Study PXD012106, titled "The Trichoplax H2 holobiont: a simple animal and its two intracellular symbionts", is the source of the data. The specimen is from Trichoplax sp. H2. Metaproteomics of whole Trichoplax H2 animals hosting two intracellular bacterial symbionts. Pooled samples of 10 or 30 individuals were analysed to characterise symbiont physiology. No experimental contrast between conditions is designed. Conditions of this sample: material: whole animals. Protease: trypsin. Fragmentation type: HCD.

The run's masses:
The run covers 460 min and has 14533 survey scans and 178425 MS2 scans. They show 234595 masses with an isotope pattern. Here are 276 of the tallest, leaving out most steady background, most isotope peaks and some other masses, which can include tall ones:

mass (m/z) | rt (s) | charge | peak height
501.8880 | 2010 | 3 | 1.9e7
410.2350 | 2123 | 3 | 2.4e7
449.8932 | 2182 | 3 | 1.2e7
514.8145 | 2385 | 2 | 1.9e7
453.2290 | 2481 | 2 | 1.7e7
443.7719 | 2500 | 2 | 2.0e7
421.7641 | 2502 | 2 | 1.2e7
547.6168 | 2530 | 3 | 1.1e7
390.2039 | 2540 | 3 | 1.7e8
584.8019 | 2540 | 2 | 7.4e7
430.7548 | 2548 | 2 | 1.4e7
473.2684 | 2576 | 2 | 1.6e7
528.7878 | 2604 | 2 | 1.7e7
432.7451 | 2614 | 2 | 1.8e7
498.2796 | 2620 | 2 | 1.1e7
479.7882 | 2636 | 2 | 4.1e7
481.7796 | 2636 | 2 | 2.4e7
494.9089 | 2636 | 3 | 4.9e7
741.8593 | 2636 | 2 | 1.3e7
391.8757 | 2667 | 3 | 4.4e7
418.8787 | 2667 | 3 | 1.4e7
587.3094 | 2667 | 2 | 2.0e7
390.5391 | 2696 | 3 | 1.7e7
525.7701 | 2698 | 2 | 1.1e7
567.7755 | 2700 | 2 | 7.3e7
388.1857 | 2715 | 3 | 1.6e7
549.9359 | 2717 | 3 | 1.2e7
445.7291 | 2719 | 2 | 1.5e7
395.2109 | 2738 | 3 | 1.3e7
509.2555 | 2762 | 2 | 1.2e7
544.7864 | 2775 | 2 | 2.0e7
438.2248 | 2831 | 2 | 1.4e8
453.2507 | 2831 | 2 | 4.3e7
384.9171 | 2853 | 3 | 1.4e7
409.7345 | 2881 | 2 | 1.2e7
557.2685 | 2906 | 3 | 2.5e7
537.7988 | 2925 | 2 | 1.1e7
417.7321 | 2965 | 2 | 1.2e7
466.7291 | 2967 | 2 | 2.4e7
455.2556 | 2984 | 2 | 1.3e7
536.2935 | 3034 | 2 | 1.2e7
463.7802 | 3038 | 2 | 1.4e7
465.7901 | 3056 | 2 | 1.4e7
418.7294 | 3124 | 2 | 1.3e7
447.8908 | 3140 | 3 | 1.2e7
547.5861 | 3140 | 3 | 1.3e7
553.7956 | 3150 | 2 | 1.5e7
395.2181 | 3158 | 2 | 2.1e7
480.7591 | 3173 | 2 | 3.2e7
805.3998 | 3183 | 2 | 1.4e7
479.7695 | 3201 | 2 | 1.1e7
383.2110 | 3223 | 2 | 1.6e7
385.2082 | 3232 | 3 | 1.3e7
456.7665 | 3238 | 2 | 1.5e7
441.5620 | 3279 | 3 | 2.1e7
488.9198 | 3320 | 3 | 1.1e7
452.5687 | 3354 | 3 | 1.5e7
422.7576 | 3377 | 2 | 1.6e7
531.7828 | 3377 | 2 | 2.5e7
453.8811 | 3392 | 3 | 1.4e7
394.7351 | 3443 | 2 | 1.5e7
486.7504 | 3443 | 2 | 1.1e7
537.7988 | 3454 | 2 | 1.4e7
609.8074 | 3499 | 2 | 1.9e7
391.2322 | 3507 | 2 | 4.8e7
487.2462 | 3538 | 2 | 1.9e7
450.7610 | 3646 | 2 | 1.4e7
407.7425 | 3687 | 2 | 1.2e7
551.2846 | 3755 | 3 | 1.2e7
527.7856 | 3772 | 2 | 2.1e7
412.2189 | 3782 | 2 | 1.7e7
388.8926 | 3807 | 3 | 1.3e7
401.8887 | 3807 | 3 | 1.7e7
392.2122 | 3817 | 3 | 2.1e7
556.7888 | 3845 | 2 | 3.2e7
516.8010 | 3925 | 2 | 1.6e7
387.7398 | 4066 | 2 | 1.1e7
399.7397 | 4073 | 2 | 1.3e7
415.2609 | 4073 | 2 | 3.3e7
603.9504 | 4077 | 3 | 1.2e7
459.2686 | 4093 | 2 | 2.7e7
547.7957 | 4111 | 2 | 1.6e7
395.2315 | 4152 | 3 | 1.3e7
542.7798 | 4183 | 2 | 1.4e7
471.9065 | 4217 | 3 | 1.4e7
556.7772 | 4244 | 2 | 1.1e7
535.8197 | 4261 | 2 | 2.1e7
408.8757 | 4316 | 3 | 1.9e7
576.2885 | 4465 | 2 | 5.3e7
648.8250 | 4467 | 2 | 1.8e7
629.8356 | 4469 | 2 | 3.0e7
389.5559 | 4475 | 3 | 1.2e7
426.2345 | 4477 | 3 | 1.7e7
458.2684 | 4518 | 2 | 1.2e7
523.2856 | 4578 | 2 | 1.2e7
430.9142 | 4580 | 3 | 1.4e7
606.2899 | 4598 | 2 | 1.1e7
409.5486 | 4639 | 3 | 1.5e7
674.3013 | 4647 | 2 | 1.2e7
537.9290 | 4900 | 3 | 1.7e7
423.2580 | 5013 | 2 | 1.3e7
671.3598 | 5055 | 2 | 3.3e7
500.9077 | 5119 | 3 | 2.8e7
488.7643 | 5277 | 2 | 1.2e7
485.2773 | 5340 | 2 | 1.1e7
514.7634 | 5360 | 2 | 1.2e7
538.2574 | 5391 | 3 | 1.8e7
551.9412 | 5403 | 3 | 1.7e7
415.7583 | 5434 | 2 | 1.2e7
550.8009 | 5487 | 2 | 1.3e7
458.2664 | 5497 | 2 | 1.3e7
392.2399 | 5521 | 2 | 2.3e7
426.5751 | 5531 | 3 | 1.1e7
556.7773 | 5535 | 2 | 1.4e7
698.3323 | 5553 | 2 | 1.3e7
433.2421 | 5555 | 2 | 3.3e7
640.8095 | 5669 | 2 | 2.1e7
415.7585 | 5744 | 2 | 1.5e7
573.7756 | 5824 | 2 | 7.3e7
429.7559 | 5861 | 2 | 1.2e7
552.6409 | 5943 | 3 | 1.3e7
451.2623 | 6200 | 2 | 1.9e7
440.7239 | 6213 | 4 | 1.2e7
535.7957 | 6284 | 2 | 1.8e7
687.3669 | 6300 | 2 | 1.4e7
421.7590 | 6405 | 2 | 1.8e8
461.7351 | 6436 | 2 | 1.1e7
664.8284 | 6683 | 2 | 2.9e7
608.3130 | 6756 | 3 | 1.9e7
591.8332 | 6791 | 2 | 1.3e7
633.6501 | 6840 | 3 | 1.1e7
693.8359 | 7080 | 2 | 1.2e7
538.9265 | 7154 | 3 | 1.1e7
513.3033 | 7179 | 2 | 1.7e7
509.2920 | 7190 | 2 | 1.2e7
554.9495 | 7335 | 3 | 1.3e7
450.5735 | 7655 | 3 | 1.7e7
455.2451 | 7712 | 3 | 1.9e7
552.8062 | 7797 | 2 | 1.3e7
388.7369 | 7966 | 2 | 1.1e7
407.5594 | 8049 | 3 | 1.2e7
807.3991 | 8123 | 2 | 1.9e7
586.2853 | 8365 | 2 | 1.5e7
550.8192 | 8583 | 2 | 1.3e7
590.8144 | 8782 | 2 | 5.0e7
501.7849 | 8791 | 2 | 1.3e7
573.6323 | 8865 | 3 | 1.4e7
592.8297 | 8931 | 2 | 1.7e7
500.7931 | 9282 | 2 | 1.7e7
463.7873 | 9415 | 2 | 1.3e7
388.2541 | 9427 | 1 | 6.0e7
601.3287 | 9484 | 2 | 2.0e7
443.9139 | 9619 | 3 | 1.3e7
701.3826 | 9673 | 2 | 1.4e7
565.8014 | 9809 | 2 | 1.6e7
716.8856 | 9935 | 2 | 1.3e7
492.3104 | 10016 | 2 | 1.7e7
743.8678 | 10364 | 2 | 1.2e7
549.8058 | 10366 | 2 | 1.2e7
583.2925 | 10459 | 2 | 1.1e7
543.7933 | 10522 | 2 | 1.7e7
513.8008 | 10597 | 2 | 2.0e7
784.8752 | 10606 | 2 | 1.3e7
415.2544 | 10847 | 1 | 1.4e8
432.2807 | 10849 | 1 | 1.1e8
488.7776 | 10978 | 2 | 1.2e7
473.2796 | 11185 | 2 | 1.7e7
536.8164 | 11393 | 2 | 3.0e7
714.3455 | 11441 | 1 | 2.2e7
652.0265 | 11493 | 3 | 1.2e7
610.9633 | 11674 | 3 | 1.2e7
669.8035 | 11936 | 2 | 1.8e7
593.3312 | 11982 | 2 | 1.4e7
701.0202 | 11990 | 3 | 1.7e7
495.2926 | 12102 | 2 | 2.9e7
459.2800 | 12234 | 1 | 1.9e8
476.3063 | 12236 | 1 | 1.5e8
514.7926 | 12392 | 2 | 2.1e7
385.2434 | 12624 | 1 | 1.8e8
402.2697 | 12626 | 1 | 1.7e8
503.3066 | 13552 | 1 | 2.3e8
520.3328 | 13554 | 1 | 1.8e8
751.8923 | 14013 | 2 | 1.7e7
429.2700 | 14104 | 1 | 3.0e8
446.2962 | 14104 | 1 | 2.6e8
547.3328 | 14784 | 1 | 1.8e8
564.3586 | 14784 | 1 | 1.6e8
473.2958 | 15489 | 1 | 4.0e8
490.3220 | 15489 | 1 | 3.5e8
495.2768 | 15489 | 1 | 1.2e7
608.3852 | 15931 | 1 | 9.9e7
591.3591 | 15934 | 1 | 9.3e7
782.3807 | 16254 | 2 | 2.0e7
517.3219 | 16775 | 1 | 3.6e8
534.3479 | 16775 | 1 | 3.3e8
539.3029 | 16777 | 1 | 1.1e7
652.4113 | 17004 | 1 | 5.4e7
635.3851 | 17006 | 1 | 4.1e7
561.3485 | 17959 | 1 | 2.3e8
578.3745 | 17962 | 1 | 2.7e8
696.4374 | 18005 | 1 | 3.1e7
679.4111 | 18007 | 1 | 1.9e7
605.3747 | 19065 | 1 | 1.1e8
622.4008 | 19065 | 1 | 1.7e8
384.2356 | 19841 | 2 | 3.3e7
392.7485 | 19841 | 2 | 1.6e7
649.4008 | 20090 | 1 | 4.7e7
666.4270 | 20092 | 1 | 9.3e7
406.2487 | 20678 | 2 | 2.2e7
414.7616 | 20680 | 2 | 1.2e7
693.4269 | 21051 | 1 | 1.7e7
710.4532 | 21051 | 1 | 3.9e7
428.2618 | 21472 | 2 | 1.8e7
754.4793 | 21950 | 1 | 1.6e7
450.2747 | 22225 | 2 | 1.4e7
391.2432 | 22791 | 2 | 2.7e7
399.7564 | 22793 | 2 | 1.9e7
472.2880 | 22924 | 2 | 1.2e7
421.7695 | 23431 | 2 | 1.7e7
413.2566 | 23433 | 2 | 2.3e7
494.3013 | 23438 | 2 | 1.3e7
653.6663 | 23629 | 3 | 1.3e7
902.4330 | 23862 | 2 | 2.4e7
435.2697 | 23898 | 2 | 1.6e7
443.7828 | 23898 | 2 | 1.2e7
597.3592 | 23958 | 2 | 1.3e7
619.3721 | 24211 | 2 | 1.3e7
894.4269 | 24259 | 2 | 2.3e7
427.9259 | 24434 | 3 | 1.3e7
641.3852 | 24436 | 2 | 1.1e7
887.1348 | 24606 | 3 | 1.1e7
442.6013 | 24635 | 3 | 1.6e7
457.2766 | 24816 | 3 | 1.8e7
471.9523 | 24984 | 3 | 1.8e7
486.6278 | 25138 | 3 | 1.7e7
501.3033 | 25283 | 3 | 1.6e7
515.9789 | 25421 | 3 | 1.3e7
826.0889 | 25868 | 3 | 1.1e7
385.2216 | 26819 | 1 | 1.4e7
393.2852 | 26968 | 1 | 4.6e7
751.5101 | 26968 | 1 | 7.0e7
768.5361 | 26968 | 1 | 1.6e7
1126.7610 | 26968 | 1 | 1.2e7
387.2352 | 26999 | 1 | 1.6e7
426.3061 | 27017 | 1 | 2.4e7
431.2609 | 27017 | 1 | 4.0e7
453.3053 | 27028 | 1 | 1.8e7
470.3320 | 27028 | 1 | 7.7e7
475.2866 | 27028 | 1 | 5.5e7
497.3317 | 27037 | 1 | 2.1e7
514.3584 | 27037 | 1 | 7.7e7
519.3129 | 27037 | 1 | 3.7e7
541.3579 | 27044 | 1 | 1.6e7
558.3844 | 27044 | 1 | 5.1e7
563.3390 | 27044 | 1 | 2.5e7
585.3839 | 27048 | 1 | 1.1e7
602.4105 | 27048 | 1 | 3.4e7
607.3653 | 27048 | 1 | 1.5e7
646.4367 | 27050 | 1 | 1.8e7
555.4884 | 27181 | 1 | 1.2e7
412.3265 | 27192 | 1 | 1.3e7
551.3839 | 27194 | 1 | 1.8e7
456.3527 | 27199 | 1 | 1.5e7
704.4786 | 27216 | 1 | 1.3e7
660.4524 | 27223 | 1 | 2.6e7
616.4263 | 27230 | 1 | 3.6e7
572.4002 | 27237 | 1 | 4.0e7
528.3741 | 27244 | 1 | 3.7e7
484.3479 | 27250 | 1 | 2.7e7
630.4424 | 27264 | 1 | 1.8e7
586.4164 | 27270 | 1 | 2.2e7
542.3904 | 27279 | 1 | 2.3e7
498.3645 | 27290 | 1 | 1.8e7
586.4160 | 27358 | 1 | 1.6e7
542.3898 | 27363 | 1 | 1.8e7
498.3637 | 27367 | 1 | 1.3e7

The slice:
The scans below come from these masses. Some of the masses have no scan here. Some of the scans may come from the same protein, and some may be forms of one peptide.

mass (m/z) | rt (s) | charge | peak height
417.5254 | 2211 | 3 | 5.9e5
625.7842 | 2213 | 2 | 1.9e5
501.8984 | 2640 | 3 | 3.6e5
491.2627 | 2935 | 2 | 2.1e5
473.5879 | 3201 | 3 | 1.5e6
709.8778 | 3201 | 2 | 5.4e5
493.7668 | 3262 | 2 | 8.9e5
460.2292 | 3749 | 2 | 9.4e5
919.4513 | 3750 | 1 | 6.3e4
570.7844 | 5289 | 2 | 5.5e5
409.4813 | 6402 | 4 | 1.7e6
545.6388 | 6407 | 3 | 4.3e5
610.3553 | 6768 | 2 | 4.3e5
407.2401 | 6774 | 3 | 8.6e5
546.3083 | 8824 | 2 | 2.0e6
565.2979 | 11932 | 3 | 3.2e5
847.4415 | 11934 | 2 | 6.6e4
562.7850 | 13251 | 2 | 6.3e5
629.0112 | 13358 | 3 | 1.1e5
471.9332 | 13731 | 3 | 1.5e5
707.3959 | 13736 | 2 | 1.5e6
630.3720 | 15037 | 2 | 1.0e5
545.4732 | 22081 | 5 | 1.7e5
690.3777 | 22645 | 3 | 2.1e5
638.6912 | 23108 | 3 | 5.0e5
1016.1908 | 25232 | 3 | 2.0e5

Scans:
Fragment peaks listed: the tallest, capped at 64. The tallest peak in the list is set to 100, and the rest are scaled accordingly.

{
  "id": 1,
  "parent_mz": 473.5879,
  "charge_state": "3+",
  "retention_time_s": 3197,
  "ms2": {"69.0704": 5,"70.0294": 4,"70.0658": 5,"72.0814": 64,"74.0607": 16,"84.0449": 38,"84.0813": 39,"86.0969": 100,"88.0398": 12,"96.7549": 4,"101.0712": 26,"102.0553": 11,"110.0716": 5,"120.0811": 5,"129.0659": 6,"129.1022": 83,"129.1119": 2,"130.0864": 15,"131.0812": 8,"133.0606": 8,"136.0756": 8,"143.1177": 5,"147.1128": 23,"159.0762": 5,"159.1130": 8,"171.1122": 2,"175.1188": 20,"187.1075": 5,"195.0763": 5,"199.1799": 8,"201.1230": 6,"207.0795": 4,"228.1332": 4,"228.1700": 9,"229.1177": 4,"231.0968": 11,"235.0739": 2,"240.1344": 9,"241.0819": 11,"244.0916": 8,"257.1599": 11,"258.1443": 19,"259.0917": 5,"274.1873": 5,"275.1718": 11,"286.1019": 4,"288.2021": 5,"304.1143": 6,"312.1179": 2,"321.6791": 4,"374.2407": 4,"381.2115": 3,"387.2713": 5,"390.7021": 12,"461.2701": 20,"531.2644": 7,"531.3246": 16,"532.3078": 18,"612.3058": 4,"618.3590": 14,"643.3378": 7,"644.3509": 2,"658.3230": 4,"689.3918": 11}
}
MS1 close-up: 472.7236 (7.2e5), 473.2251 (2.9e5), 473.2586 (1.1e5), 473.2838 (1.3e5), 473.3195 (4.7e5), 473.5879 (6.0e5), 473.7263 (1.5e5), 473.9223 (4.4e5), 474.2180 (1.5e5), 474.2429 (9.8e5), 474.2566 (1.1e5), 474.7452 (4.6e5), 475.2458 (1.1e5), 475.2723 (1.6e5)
Interpreted peaks:
147.1128: y1 +K
74.0607: y1^2
275.1718: y2 +Q
374.2407: y3 +V
461.2701: y4 +S
532.3078: y5 +A
228.1700: b2 +VK
644.3509: b6
129.1022: y1-18
130.0864: y1-17
257.1599: y2-18
258.1443: y2-17
643.3378: y6-17
321.6791: y6-18^2
286.1019: int TSD-18
304.1143: int TSD
72.0814: V immonium
84.0449: Q-17 immonium
84.0813: K-17 immonium
86.0969: L/I immonium
88.0398: D immonium
101.0712: Q immonium
Candidates, best first: {"VKTSDIDQASVQK": "high"}
Probably mixed in: EEASGSLVR (2+, m/z 474.24): y1 175.1188, b2 259.0917, y2 274.1873, y3 387.2713, y5 531.3246, y6 618.3590, y7 689.3918

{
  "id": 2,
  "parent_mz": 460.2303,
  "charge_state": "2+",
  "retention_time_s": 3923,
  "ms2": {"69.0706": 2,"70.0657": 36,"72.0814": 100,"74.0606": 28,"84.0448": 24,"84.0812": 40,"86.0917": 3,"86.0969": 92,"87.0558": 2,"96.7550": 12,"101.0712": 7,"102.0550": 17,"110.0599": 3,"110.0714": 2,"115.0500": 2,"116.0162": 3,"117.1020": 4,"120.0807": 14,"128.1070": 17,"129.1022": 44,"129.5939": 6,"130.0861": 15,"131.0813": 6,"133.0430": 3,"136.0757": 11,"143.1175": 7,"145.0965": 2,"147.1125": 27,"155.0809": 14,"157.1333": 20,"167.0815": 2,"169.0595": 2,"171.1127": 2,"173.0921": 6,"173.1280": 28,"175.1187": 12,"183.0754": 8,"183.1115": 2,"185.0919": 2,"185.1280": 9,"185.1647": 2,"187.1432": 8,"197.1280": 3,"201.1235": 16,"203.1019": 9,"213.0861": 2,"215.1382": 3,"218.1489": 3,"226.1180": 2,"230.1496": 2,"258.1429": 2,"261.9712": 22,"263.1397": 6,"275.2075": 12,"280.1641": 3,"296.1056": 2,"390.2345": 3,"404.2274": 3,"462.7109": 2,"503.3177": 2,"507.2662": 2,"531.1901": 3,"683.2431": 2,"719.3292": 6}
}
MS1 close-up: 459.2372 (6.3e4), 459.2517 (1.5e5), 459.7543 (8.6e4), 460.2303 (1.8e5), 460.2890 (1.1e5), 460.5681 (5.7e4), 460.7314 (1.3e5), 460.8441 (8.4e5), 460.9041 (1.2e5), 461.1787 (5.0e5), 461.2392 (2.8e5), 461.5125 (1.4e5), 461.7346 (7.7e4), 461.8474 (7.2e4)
Interpreted peaks:
147.1125: y1 +K
218.1489: y2 +A
404.2274: y3 +W
719.3292: y6 +GEE
201.1235: b2 +VT
258.1429: b3 +G
129.1022: y1-18
130.0861: y1-17
183.1115: b2-18
173.1280: a2
230.1496: a3
72.0814: V immonium
74.0606: T immonium
84.0448: E-18 immonium
84.0812: K-17 immonium
102.0550: E immonium
Candidates, best first: {"VTGEEWAK": "fairly high"}

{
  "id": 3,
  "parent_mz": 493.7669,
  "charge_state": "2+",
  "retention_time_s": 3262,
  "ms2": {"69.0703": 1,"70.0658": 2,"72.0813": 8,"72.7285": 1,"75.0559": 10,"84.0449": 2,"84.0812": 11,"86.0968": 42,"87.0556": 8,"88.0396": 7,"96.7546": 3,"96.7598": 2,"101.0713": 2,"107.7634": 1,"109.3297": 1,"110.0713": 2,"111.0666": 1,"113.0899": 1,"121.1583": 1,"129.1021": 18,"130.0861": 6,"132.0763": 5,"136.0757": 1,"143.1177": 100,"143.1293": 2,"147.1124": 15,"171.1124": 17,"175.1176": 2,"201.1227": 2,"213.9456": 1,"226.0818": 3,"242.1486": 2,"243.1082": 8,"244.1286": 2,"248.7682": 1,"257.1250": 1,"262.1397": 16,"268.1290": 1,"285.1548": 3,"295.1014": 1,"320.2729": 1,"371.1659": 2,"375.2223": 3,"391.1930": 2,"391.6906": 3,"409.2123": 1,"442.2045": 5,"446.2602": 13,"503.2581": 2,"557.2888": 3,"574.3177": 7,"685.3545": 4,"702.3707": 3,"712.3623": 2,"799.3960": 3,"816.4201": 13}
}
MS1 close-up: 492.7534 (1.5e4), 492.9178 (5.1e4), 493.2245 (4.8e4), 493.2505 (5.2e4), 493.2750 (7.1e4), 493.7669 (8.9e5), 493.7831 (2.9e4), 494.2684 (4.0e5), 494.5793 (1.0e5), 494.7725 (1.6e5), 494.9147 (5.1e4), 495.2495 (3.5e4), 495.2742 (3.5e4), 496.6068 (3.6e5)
Interpreted peaks:
147.1124: y1 +K
262.1397: y2 +D
375.2223: y3 +L
446.2602: y4 +A
574.3177: y5 +Q
702.3707: y6 +Q
816.4201: y7 +N
171.1124: b2 +GI
285.1548: b3 +N
129.1021: y1-18
130.0861: y1-17
244.1286: y2-18
557.2888: y5-17
685.3545: y6-17
799.3960: y7-17
268.1290: b3-17
143.1177: a2
243.1082: int NQ
257.1250: int QQ
371.1659: int NQQ
442.2045: int NQQA
84.0449: Q-17 immonium
84.0812: K-17 immonium
86.0968: L/I immonium
87.0556: N immonium
88.0396: D immonium
101.0713: Q immonium
Candidates, best first: {"GINQQALDK": "high"}

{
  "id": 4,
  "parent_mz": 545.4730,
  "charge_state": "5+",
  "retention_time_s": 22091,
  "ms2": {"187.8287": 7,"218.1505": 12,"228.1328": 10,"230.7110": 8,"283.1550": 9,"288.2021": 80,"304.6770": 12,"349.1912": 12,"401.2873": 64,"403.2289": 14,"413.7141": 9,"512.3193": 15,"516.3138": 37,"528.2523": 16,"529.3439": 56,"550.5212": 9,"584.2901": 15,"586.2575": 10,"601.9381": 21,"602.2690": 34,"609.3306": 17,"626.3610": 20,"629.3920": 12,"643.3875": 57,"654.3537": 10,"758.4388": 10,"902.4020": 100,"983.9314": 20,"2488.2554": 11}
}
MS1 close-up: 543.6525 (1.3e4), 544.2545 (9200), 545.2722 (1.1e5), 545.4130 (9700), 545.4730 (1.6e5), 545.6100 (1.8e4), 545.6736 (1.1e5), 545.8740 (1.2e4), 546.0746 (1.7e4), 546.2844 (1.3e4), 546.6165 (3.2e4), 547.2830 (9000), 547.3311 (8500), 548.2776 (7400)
Interpreted peaks: nothing assigned
Candidates, best first: no peptide assigned

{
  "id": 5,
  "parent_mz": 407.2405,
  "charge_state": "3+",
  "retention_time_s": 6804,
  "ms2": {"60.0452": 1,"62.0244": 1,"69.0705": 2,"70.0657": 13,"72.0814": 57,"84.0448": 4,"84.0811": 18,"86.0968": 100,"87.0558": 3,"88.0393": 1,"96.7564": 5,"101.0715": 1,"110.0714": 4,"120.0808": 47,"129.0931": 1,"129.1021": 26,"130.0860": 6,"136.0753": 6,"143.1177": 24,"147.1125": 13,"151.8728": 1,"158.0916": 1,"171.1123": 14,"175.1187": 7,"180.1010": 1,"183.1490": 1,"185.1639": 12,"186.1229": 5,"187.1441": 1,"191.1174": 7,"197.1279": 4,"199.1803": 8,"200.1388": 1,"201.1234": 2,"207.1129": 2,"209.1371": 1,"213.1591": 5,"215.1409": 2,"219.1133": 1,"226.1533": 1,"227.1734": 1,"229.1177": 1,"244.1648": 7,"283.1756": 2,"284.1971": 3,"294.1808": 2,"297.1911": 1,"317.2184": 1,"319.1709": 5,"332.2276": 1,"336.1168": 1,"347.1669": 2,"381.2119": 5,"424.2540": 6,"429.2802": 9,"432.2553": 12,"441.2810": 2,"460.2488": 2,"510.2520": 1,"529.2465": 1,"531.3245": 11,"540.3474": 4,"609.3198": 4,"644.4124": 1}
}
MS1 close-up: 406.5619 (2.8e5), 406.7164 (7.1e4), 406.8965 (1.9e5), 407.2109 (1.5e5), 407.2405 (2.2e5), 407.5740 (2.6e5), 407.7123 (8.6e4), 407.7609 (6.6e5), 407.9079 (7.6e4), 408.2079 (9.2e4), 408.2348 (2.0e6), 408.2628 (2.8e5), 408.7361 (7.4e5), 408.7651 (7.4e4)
Interpreted peaks:
147.1125: y1 +K
294.1808: y2 +F
381.2119: y3 +S
510.2520: y4 +E
609.3198: y5 +V
441.2810: b4
540.3474: b5 +V
129.1021: y1-18
130.0860: y1-17
424.2540: b4-17
297.1911: b6-18^2
60.0452: S immonium
72.0814: V immonium
84.0448: E-18 immonium
84.0811: K-17 immonium
87.0558: N immonium
120.0808: F immonium
Candidates, best first: {"KVVNVAVESFK": "high"}
Probably mixed in: AVIVLSGR (2+, m/z 407.76): b2 171.1123, y1 175.1187, b3 284.1971, y3 319.1709, y4 432.2553, y5 531.3245

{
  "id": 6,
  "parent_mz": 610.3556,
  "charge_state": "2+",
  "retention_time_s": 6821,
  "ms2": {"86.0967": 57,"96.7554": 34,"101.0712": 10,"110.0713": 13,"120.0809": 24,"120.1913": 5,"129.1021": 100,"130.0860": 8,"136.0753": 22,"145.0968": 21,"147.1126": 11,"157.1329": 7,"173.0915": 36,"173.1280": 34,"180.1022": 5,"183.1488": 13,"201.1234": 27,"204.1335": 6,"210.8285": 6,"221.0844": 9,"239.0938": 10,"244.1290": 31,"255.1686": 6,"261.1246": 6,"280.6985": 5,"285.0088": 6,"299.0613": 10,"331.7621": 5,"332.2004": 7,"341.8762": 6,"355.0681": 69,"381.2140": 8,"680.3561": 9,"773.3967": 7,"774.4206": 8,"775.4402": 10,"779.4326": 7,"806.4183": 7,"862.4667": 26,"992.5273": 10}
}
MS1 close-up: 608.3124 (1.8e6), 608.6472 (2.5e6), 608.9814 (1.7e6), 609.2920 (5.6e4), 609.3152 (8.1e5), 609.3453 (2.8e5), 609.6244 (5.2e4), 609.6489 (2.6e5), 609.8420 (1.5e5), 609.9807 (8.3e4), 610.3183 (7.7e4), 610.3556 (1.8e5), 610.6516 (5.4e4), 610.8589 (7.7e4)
Interpreted peaks:
147.1126: y1 +K
381.2140: y3 +SF
680.3561: y6 +AVE
779.4326: y7 +V
992.5273: y9 +VN
129.1021: y1-18
130.0860: y1-17
120.0809: F immonium
Candidates, best first: {"KVVNVAVESFK": "fairly high"}

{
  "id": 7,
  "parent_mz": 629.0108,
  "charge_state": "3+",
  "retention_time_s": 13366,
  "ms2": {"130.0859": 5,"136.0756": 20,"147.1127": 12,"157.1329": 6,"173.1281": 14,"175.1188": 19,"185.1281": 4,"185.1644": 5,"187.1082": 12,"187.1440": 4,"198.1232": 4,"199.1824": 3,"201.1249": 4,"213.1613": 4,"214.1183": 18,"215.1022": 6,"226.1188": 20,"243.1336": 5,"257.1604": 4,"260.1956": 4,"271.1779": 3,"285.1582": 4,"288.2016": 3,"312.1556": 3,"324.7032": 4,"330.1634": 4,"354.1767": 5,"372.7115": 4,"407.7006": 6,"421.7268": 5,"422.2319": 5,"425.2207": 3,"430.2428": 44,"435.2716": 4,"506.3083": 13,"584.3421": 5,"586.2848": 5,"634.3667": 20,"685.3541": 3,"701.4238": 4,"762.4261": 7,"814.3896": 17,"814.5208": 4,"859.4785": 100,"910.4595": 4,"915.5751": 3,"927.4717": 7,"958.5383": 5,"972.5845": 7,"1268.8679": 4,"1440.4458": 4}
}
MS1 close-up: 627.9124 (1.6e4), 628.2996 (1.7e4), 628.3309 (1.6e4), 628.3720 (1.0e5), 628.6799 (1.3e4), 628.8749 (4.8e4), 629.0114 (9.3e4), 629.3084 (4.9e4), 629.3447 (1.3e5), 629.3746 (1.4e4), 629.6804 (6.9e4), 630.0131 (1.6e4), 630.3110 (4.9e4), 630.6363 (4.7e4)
Interpreted peaks:
175.1188: y1 +R
288.2016: y2 +L
435.2716: y3 +F
506.3083: y4 +A
634.3667: y5 +Q
762.4261: y6 +Q
859.4785: y7 +P
430.2428: y7^2
958.5383: y8 +V
215.1022: b2 +DV
586.2848: b5 +EKN
685.3541: b6 +V
814.3896: b7 +E
407.7006: b7^2
927.4717: b8 +I
271.1779: y2-17
421.7268: y7-17^2
910.4595: b8-17
187.1082: a2
185.1644: int IV-28
198.1232: int PQ-28
213.1613: int IV
214.1183: int NV
226.1188: int PQ
243.1336: int EI
354.1767: int PQQ
422.2319: y7-17^2 M+1
Candidates, best first: {"DVEKNVEIVPQQAFLR": "high"}

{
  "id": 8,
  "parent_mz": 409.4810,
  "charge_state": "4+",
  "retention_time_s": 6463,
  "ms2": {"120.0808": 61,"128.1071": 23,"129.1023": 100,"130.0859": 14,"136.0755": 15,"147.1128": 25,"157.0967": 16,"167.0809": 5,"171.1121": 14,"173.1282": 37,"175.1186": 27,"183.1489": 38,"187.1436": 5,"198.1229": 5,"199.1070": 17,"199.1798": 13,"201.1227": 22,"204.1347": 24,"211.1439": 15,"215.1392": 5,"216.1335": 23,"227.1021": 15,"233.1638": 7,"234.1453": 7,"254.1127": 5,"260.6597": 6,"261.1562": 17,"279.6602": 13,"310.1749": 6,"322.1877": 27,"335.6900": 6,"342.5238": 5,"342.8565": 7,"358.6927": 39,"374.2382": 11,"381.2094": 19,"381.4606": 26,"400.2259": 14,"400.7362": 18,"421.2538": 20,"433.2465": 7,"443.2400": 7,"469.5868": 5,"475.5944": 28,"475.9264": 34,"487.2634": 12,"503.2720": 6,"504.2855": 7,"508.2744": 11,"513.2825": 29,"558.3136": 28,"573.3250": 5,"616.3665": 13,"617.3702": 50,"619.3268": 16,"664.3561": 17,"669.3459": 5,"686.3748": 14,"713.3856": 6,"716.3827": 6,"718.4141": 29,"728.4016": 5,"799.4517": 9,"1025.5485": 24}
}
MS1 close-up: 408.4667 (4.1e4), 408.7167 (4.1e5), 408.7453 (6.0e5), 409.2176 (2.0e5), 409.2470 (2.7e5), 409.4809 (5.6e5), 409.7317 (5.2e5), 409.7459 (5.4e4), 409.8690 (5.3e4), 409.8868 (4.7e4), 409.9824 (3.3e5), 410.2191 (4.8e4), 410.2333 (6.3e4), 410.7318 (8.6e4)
Interpreted peaks:
175.1186: y1 +R
322.1877: y2 +F
421.2538: y3 +V
558.3136: y4 +H
279.6602: y4^2
686.3748: y5 +Q
799.4517: y6 +I
400.2259: y6^2
310.1749: y7^3 +E
1025.5485: y8 +P
513.2825: y8^2
342.5238: y8^3
664.3561: y11^2 +SSK
443.2400: y11^3
475.5944: y12^3 +P
381.2094: y13^4 +P
211.1439: b2 +IP
669.3459: y5-17
183.1489: a2
120.0808: F immonium
381.4606: y13^4 M+1
475.9264: y12^3 M+1
Candidates, best first: {"IPPSSKPEIQHVFR": "high"}

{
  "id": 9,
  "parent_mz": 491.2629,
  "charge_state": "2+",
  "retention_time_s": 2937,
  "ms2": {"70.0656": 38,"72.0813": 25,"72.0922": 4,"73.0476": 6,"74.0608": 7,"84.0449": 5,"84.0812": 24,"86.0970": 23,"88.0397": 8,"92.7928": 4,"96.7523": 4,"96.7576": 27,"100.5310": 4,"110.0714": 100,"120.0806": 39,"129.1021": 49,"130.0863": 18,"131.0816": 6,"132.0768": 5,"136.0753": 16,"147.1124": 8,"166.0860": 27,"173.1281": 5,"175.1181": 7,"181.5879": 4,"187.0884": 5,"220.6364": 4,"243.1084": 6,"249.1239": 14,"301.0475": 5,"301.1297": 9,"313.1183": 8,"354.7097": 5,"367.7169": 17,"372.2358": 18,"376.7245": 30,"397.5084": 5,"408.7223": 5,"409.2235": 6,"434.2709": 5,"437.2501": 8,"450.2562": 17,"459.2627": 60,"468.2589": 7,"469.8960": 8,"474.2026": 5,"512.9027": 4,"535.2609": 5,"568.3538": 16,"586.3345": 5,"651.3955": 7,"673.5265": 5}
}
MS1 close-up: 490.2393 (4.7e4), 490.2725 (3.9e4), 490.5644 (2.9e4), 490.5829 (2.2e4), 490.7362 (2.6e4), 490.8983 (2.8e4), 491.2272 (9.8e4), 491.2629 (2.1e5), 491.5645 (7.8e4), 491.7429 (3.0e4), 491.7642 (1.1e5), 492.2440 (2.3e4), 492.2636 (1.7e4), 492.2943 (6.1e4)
Interpreted peaks:
166.0860: y1 +F
313.1183: y2 +M[Oxidation]
372.2358: b3 +SKR
568.3538: b5 +PV
408.7223: b7^2 +TM[Oxidation]
249.1239: y2-64
651.3955: b6-18
459.2627: p-64^2
70.0656: P immonium
72.0813: V immonium
74.0608: T immonium
84.0812: K-17 immonium
120.0806: F immonium
Candidates, best first: {"SKRPVTM[Oxidation]F": "fairly high"}

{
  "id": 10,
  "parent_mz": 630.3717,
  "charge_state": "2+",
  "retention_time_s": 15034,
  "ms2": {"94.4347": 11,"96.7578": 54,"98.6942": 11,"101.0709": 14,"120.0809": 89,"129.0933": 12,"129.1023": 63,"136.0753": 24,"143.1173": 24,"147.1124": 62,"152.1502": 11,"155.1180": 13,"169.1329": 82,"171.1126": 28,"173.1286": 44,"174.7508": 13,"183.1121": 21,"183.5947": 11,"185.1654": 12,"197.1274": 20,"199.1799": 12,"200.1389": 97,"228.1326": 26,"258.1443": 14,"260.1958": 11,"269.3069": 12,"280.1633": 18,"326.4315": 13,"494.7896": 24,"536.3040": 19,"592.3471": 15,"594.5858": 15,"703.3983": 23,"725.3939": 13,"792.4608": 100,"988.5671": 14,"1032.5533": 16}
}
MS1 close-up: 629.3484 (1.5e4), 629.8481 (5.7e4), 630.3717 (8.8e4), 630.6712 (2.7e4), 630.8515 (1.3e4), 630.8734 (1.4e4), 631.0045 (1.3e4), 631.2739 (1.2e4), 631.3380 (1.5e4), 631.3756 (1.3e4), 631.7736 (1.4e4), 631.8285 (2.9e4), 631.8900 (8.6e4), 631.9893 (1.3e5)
Interpreted peaks:
147.1124: y1 +K
260.1958: y2 +L
592.3471: y5 +ANF
792.4608: y7 +TV
494.7896: y9^2 +PV
171.1126: b2 +LG
129.1023: y1-18
143.1173: a2
120.0809: F immonium
Candidates, best first: {"LGTPVTVANFLK": "high"}

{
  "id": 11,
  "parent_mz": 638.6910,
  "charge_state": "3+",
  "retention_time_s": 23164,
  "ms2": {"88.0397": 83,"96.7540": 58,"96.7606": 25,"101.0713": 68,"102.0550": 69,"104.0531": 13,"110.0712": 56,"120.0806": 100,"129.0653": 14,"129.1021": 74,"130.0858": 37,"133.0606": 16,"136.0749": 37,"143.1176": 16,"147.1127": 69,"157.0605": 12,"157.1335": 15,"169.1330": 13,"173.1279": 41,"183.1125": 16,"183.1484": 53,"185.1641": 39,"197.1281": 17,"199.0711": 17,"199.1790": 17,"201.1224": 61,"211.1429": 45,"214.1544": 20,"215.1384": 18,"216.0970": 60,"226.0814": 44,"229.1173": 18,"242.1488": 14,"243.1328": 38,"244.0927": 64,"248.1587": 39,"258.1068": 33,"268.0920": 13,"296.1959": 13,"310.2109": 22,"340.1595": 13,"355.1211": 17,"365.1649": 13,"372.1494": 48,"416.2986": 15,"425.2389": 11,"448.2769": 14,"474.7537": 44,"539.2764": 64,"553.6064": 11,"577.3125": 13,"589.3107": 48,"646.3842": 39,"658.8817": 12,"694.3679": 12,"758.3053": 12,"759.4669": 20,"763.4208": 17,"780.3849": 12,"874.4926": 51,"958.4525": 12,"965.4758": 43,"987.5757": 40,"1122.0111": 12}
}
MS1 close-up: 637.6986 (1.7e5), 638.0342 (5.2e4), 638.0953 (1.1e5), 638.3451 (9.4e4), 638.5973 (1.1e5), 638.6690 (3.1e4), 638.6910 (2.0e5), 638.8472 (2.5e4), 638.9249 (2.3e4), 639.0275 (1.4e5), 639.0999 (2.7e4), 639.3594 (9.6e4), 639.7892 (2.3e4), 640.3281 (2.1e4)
Interpreted peaks:
147.1127: y1 +K
416.2986: y3 +LR
646.3842: y5 +TE
759.4669: y6 +I
874.4926: y7 +D
987.5757: y8 +L
658.8817: y11^2 +SLE
244.0927: b2 +NE
372.1494: b3 +Q
129.1021: y1-18
130.0858: y1-17
226.0814: b2-18
355.1211: b3-17
216.0970: a2
88.0397: D immonium
101.0713: Q immonium
102.0550: E immonium
Candidates, best first: {"NEQLLSLELDITELRK": "high"}

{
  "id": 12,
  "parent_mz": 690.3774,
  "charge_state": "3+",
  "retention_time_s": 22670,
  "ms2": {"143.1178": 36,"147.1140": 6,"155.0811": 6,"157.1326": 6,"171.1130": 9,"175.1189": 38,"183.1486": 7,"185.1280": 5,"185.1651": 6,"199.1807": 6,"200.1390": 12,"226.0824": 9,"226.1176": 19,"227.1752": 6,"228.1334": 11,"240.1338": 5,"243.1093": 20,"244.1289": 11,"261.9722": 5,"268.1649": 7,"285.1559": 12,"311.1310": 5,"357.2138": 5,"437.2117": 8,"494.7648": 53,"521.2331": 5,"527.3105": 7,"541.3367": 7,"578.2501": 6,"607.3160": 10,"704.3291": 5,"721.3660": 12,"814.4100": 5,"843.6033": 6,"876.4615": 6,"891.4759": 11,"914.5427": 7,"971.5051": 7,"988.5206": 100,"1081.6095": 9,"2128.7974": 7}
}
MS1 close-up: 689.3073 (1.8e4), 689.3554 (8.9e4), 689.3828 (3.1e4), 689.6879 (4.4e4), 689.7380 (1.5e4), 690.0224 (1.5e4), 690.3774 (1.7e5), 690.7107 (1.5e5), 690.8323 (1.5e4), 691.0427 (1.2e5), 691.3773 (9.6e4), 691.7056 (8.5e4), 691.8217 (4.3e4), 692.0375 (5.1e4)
Interpreted peaks:
175.1189: y1 +R
437.2117: y3 +FD
607.3160: y5 +GL
721.3660: y6 +N
891.4759: y8 +GL
988.5206: y9 +P
494.7648: y9^2
171.1130: b2 +GI
285.1559: b3 +N
1081.6095: b10
704.3291: y6-17
971.5051: y9-17
143.1178: a2
155.0811: int PG
157.1326: int AL-28
185.1280: int AL
200.1390: int IN-28
228.1334: int IN
243.1093: int NQ
244.1289: int DK
268.1649: int LPG
357.2138: int LDK
Candidates, best first: {"GINQQALDKLPGLNGLFDR": "fairly high"}

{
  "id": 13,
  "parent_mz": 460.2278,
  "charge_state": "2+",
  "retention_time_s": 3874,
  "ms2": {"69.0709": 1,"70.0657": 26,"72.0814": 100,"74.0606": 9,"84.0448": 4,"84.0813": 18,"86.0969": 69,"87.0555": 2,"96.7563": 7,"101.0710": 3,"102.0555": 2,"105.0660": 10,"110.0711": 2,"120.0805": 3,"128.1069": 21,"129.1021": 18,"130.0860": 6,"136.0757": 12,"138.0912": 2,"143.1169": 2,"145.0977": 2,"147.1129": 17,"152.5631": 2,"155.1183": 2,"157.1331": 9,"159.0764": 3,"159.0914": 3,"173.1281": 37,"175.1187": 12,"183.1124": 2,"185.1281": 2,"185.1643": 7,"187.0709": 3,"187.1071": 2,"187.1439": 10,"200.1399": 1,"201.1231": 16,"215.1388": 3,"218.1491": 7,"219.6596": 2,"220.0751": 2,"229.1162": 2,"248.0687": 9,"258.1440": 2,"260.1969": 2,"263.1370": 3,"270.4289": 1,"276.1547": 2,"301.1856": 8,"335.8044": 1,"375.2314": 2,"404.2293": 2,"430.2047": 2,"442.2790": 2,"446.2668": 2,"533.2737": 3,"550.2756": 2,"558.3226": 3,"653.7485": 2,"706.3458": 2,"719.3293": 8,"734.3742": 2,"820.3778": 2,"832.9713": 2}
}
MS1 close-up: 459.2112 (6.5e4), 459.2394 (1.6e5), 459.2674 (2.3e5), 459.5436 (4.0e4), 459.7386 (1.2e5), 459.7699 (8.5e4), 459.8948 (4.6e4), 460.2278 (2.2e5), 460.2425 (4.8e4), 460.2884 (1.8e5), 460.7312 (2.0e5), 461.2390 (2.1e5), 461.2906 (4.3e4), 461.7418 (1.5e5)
The same precursor as scan 2. The peaks in common include scan 2's b2, b3, y1, y2, y3 and y6.
Interpreted peaks:
147.1129: y1 +K
218.1491: y2 +A
404.2293: y3 +W
533.2737: y4 +E
719.3293: y6 +GE
820.3778: y7 +T
201.1231: b2 +VT
258.1440: b3 +G
129.1021: y1-18
130.0860: y1-17
200.1399: y2-18
183.1124: b2-18
173.1281: a2
72.0814: V immonium
74.0606: T immonium
84.0448: E-18 immonium
84.0813: K-17 immonium
102.0555: E immonium
159.0914: W immonium
Candidates, best first: {"VTGEEWAK": "high"}

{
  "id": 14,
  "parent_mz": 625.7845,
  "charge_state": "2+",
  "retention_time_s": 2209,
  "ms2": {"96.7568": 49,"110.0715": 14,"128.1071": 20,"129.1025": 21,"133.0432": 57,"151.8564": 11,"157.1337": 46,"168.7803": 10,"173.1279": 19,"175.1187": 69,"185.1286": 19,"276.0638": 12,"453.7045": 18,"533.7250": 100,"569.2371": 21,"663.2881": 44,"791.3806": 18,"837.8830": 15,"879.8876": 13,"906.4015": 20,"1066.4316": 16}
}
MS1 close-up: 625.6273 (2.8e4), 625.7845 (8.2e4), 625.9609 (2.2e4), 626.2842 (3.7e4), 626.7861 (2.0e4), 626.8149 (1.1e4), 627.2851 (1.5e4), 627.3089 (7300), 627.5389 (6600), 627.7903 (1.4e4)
Interpreted peaks:
175.1187: y1 +R
663.2881: y5
791.3806: y6 +K
906.4015: y7 +D
453.7045: y7^2
1066.4316: y8 +C[Carbamidomethyl]
533.7250: y8^2
569.2371: y9^2 +A
185.1286: b2 +LA
157.1337: a2
276.0638: int C[Carbamidomethyl]D
133.0432: C(cam) immonium
Candidates, best first: {"LAC[Carbamidomethyl]DKC[Carbamidomethyl]NVDR": "high"}

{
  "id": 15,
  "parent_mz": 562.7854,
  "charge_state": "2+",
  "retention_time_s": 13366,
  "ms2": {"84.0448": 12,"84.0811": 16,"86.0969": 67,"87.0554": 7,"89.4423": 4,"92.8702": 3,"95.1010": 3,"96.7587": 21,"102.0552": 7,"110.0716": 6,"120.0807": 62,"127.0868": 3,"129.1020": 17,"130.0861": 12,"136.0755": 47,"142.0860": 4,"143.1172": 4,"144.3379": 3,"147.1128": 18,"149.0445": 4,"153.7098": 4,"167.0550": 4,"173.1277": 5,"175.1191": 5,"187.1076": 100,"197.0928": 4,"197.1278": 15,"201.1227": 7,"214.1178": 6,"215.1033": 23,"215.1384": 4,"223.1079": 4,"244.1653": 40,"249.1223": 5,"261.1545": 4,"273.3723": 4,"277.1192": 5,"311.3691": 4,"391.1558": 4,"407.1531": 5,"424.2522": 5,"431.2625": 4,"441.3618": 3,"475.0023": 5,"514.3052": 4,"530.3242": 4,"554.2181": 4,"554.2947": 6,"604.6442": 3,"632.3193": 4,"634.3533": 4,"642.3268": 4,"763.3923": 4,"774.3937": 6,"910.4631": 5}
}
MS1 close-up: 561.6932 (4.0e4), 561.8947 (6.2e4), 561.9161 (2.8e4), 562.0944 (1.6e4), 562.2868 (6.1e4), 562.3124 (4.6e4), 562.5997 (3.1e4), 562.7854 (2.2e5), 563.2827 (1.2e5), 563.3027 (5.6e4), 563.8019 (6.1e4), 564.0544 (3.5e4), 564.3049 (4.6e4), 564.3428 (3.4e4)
Interpreted peaks:
147.1128: y1 +K
244.1653: y2 +P
634.3533: y5 +NYI
763.3923: y6 +E
910.4631: y7 +F
215.1033: b2 +DV
129.1020: y1-18
130.0861: y1-17
197.0928: b2-18
187.1076: a2
249.1223: int FE-28
277.1192: int FE
407.1531: int ENY
84.0448: E-18 immonium
84.0811: K-17 immonium
86.0969: L/I immonium
87.0554: N immonium
102.0552: E immonium
120.0807: F immonium
136.0755: Y immonium
Candidates, best first: {"DVFENYIPK": "high"}

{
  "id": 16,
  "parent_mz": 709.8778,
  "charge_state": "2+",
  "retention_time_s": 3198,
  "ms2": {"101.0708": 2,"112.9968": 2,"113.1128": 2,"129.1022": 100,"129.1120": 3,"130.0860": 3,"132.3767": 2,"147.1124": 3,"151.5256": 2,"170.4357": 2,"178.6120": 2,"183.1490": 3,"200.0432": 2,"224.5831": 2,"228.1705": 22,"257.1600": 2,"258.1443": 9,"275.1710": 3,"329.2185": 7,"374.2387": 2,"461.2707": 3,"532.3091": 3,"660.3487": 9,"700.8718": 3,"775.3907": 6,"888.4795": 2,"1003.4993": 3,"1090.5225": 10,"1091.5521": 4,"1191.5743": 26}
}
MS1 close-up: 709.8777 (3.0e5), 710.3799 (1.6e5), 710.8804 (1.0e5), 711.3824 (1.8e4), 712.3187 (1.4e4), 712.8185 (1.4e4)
The same neutral mass as scan 1, at another charge and at about the same time. The peaks in common include scan 1's b2, y1, y2, y3, y4 and y5.
Interpreted peaks:
147.1124: y1 +K
275.1710: y2 +Q
374.2387: y3 +V
461.2707: y4 +S
532.3091: y5 +A
775.3907: y7 +DQ
888.4795: y8 +I
1003.4993: y9 +D
1090.5225: y10 +S
1191.5743: y11 +T
660.3487: y12^2 +K
228.1705: b2 +VK
329.2185: b3 +T
129.1022: y1-18
130.0860: y1-17
257.1600: y2-18
258.1443: y2-17
700.8718: p-18^2
101.0708: Q immonium
Candidates, best first: {"VKTSDIDQASVQK": "high"}

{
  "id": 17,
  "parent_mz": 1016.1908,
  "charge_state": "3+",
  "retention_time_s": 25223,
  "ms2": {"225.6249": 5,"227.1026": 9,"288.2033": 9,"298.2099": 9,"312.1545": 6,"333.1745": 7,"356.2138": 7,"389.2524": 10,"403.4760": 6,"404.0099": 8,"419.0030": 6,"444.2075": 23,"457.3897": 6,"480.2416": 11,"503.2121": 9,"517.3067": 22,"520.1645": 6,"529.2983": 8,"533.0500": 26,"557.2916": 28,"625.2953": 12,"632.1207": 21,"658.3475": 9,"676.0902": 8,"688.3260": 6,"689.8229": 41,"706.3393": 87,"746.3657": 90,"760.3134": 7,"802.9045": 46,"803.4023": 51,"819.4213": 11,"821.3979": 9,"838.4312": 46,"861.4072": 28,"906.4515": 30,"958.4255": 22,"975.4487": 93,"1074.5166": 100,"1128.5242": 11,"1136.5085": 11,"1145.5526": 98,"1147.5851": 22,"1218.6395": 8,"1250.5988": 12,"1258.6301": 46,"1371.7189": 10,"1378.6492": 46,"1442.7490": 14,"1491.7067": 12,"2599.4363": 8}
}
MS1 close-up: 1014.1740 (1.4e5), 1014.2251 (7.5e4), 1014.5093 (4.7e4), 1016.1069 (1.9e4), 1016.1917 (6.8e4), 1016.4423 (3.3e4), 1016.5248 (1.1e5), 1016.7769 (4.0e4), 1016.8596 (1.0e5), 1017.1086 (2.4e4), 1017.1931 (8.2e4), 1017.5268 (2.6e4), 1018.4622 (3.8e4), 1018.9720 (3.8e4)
Interpreted peaks:
288.2033: y2 +LR
389.2524: y3 +T
517.3067: y4 +Q
746.3657: y6 +ND
861.4072: y7 +D
975.4487: y8 +N
1074.5166: y9 +V
1145.5526: y10 +A
1258.6301: y11 +L
1371.7189: y12 +L
1442.7490: y13 +A
444.2075: b4
557.2916: b5 +L
658.3475: b6 +T
821.3979: b7 +Y
1136.5085: b10 +DEA
1378.6492: b12 +IE
1491.7067: b13 +L
958.4255: y8-17
1128.5242: y10-17
312.1545: b3-18
803.4023: b7-18
529.2983: a5
298.2099: int LLA
Candidates, best first: {"LSENLTYDEAIELLALLAVNDNDQTLR": "high"}

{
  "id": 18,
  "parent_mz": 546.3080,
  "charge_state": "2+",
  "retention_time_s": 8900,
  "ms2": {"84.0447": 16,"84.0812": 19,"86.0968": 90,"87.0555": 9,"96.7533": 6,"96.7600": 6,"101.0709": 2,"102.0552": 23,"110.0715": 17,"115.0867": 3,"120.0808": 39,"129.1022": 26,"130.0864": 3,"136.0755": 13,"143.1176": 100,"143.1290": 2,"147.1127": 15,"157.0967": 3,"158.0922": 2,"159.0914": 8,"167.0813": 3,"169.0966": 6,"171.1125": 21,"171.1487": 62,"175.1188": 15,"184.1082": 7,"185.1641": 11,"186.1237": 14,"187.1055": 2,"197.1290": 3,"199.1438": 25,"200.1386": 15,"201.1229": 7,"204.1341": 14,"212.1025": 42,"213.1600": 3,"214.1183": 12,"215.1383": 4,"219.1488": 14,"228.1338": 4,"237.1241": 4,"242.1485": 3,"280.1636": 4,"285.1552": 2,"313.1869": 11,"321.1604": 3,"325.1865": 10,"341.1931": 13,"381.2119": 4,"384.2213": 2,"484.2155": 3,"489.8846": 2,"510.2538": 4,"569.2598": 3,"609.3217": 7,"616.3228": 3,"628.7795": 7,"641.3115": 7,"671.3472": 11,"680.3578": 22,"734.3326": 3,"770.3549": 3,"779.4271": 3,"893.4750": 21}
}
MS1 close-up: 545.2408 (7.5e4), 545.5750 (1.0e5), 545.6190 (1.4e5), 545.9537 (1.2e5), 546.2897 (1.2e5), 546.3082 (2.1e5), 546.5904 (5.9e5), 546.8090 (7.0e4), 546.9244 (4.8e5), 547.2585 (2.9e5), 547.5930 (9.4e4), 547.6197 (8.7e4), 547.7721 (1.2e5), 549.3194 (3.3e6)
Against scan 6, this peptide measures about 128.10 Da lighter. The peaks in common include that scan's y1, y3, y6 and y7.
Interpreted peaks:
147.1127: y1 +K
381.2119: y3 +SF
510.2538: y4 +E
609.3217: y5 +V
680.3578: y6 +A
779.4271: y7 +V
893.4750: y8 +N
199.1438: b2 +VV
313.1869: b3 +N
129.1022: y1-18
130.0864: y1-17
171.1487: a2
285.1552: int NVA
384.2213: int VNVA
84.0447: E-18 immonium
84.0812: K-17 immonium
87.0555: N immonium
102.0552: E immonium
120.0808: F immonium
Candidates, best first: {"VVNVAVESFK": "high"}

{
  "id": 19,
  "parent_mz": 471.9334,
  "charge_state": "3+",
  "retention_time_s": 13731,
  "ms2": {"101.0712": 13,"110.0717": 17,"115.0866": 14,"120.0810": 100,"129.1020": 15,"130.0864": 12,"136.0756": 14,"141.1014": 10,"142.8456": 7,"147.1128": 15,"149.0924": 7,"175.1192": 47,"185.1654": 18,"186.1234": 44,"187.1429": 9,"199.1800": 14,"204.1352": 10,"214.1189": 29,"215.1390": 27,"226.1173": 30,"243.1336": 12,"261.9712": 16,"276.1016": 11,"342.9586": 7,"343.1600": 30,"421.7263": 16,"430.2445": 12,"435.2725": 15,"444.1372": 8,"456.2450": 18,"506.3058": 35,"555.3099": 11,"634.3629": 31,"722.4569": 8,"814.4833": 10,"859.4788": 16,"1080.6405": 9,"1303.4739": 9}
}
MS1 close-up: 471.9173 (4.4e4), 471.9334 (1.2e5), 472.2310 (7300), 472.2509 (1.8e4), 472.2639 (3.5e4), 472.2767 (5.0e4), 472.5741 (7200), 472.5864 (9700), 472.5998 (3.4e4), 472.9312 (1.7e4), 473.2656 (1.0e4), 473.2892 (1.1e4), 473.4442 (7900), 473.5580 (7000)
Against scan 7, this peptide measures about 471.23 Da lighter. Shared peaks include scan 7's y1, y3, y4, y5, y7 and y7^2. Shifted by that mass: scan 7's b6 to 214.1189 (b2 here), b7 to 343.1600 (b3 here), b8 to 456.2450 (b4 here).
Interpreted peaks:
175.1192: y1 +R
435.2725: y3 +FL
506.3058: y4 +A
634.3629: y5 +Q
859.4788: y7 +PQ
430.2445: y7^2
214.1189: b2 +NV
343.1600: b3 +E
456.2450: b4 +I
555.3099: b5 +V
421.7263: y7-17^2
186.1234: a2
215.1390: int EI-28
226.1173: int PQ
243.1336: int EI
101.0712: Q immonium
120.0810: F immonium
Candidates, best first: {"NVEIVPQQAFLR": "high"}

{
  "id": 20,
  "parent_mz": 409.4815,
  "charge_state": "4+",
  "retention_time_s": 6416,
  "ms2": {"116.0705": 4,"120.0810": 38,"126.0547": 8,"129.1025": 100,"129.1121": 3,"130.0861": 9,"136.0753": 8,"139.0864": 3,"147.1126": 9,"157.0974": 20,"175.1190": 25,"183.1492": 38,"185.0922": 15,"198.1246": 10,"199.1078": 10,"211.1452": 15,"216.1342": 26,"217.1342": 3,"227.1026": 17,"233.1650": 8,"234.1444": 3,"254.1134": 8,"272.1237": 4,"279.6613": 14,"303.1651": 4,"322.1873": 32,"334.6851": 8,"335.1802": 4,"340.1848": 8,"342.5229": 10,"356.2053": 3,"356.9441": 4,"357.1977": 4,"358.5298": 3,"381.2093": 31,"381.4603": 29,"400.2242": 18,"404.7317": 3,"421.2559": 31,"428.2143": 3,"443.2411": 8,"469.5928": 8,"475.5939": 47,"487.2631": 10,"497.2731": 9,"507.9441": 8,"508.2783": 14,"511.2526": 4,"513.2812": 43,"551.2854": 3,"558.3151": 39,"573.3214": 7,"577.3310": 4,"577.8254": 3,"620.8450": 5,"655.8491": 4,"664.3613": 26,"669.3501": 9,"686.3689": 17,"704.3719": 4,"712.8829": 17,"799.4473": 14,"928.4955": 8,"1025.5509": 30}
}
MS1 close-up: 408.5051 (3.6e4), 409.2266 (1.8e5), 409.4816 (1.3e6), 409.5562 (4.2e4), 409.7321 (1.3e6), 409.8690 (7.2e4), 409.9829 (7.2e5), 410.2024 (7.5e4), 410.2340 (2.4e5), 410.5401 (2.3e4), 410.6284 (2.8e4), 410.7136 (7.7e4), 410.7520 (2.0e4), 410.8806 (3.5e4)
The same precursor as scan 8. The peaks in common include that scan's y5, y8, y8^2, y8^3, y11^2, y11^3, y12^3 and y13^4.
Interpreted peaks:
175.1190: y1 +R
322.1873: y2 +F
421.2559: y3 +V
558.3151: y4 +H
279.6613: y4^2
686.3689: y5 +Q
928.4955: y7 +EI
1025.5509: y8 +P
513.2812: y8^2
342.5229: y8^3
577.3310: y9^2 +K
620.8450: y10^2 +S
664.3613: y11^2 +S
443.2411: y11^3
712.8829: y12^2 +P
475.5939: y12^3
356.9441: y12^4
507.9441: y13^3 +P
381.2093: y13^4
211.1452: b2 +IP
669.3501: y5-17
335.1802: y5-17^2
655.8491: y11-17^2
704.3719: y12-17^2
183.1492: a2
157.0974: int PS-28
185.0922: int PS
198.1246: int SK-18
199.1078: int PE-28
216.1342: int SK
227.1026: int PE
254.1134: int PSS-18
272.1237: int PSS
303.1651: int SSK
340.1848: int PEI
497.2731: int PPSSK
120.0810: F immonium
129.1121: R immonium
357.1977: y12^4 M+1
381.4603: y13^4 M+1
508.2783: y13^3 M+1
Candidates, best first: {"IPPSSKPEIQHVFR": "high"}

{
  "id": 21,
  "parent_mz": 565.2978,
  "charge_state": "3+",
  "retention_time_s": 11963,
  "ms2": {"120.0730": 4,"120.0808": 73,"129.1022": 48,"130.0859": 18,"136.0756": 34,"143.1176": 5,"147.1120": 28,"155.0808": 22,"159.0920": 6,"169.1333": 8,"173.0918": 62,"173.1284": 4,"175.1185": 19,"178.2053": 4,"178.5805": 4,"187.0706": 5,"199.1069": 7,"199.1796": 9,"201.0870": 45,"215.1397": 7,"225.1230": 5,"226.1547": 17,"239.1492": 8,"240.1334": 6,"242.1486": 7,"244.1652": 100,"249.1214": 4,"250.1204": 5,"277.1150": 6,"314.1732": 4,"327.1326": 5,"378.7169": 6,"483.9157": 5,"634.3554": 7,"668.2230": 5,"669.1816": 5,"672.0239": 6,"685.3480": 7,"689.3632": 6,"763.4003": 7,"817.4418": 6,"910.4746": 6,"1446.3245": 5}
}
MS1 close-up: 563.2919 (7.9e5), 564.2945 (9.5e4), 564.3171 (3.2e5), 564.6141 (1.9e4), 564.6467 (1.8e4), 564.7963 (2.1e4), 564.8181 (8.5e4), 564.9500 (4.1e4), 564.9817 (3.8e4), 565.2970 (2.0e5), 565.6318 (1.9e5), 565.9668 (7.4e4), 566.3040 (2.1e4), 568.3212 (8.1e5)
Relative to scan 15, the neutral mass is about 569.32 Da heavier. The peaks in common include scan 15's y1, y2, y5, y6 and y7.
Interpreted peaks:
147.1120: y1 +K
244.1652: y2 +P
634.3554: y5 +NYI
763.4003: y6 +E
910.4746: y7 +F
201.0870: b2 +AE
314.1732: b3 +I
685.3480: b6 +QKD
129.1022: y1-18
130.0859: y1-17
226.1547: y2-18
173.0918: a2
242.1486: int IQ
120.0808: F immonium
136.0756: Y immonium
Candidates, best first: {"AEIQKDVFENYIPK": "high"}

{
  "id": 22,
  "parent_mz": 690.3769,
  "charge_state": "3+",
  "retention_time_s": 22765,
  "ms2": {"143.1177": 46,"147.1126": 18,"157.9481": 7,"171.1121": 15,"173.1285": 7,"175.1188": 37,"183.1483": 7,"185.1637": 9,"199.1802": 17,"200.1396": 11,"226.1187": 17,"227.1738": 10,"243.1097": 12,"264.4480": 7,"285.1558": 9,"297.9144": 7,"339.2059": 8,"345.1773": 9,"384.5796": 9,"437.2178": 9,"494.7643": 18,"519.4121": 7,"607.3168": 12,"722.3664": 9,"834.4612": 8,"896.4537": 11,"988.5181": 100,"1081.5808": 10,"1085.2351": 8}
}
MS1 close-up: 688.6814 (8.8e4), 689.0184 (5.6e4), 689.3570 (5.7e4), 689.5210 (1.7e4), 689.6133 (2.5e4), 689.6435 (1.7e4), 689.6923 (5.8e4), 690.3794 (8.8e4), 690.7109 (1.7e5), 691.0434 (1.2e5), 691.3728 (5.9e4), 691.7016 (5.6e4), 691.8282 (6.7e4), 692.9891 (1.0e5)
Same precursor as scan 12, but 2 min later. The peaks in common include that scan's b2, b3, y1, y3, y5, y9 and y9^2.
Interpreted peaks:
175.1188: y1 +R
437.2178: y3 +FD
607.3168: y5 +GL
834.4612: y7 +LN
988.5181: y9 +PG
494.7643: y9^2
171.1121: b2 +GI
285.1558: b3 +N
1081.5808: b10
143.1177: a2
243.1097: int NQ
Candidates, best first: {"GINQQALDKLPGLNGLFDR": "fairly high"}

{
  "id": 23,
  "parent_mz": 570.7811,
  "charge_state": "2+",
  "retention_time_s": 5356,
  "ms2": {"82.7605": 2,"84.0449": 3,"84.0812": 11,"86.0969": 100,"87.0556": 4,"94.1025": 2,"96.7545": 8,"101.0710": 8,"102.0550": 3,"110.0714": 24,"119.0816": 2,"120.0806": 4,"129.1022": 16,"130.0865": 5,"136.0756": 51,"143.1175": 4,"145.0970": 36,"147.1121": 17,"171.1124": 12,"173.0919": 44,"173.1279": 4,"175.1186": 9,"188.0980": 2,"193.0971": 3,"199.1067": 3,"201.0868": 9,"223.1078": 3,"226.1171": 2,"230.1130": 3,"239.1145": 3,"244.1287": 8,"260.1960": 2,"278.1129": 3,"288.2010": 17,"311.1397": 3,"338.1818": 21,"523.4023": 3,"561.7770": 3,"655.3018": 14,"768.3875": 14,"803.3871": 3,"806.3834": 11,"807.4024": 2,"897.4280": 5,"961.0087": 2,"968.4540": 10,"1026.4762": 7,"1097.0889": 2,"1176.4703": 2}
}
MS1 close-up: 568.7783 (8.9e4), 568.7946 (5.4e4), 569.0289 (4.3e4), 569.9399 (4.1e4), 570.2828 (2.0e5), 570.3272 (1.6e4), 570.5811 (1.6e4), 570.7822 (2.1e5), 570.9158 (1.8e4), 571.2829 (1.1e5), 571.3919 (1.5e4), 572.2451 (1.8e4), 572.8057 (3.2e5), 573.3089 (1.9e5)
Interpreted peaks:
175.1186: y1 +R
338.1818: y2 +Y
655.3018: y5 +TTD
768.3875: y6 +L
897.4280: y7 +E
173.0919: b2 +TA
244.1287: b3 +A
226.1171: b3-18
145.0970: a2
561.7770: p-18^2
201.0868: int AE
84.0449: E-18 immonium
86.0969: L/I immonium
102.0550: E immonium
136.0756: Y immonium
Candidates, best first: {"TAAELTTDYR": "high"}

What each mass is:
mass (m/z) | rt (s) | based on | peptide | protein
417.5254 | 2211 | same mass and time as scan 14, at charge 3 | LAC[Carbamidomethyl]DKC[Carbamidomethyl]NVDR | Dolichyl-diphosphooligosaccharide--protein glycosyltransferase subunit 2 (B3SAA0)
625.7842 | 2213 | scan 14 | LAC[Carbamidomethyl]DKC[Carbamidomethyl]NVDR | Dolichyl-diphosphooligosaccharide--protein glycosyltransferase subunit 2 (B3SAA0)
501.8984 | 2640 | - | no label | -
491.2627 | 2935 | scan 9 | SKRPVTM[Oxidation]F | Uncharacterized protein (B3RTI7)
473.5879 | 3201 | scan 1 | VKTSDIDQASVQK | Dolichyl-diphosphooligosaccharide--protein glycosyltransferase subunit 2 (B3SAA0)
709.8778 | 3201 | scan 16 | VKTSDIDQASVQK | Dolichyl-diphosphooligosaccharide--protein glycosyltransferase subunit 2 (B3SAA0)
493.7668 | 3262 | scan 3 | GINQQALDK | Uncharacterized protein (B3RTI7)
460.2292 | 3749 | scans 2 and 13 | VTGEEWAK | Uncharacterized protein (B3RTI7)
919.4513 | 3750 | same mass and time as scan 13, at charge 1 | VTGEEWAK | Uncharacterized protein (B3RTI7)
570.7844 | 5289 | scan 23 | TAAELTTDYR | F-box domain-containing protein (B3RRL5)
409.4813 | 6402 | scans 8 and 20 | IPPSSKPEIQHVFR | Dolichyl-diphosphooligosaccharide--protein glycosyltransferase subunit 2 (B3SAA0)
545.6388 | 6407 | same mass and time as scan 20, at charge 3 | IPPSSKPEIQHVFR | Dolichyl-diphosphooligosaccharide--protein glycosyltransferase subunit 2 (B3SAA0)
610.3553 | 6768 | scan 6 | KVVNVAVESFK | Dolichyl-diphosphooligosaccharide--protein glycosyltransferase subunit 2 (B3SAA0)
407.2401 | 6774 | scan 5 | KVVNVAVESFK | Dolichyl-diphosphooligosaccharide--protein glycosyltransferase subunit 2 (B3SAA0)
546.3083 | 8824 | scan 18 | VVNVAVESFK | Dolichyl-diphosphooligosaccharide--protein glycosyltransferase subunit 2 (B3SAA0)
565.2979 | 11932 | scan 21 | AEIQKDVFENYIPK | Uncharacterized protein (B3RTI7)
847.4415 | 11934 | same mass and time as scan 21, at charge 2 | AEIQKDVFENYIPK | Uncharacterized protein (B3RTI7)
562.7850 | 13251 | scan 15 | DVFENYIPK | Uncharacterized protein (B3RTI7)
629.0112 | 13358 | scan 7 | DVEKNVEIVPQQAFLR | Dolichyl-diphosphooligosaccharide--protein glycosyltransferase subunit 2 (B3SAA0)
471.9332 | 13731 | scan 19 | NVEIVPQQAFLR | Dolichyl-diphosphooligosaccharide--protein glycosyltransferase subunit 2 (B3SAA0)
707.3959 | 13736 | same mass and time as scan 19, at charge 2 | NVEIVPQQAFLR | Dolichyl-diphosphooligosaccharide--protein glycosyltransferase subunit 2 (B3SAA0)
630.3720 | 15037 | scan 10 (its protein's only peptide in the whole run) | LGTPVTVANFLK | RWD domain-containing protein (B3SDR6) (rests on one peptide)
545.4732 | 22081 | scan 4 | no label | -
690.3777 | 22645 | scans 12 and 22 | GINQQALDKLPGLNGLFDR | Uncharacterized protein (B3RTI7)
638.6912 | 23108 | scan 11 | NEQLLSLELDITELRK | Dolichyl-diphosphooligosaccharide--protein glycosyltransferase subunit 2 (B3SAA0)
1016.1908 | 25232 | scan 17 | LSENLTYDEAIELLALLAVNDNDQTLR | NB-ARC domain-containing protein (B3SDU4)

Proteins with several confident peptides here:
- Scans 1, 5, 6, 7, 8, 11, 14, 16, 18, 19 and 20: 8 peptides of Dolichyl-diphosphooligosaccharide--protein glycosyltransferase subunit 2 (TRIADDRAFT_64329, B3SAA0, Trichoplax adhaerens). These scans cover residues 370-393, 423-448, 456-471 and 518-531 of its 634 residues.
- Scans 2, 3, 9, 12, 13, 15, 21 and 22: 6 peptides of Uncharacterized protein (TRIADDRAFT_63905, B3RTI7, Trichoplax adhaerens). These scans cover residues 34-41, 117-130, 168-186 and 198-205 of its 205 residues.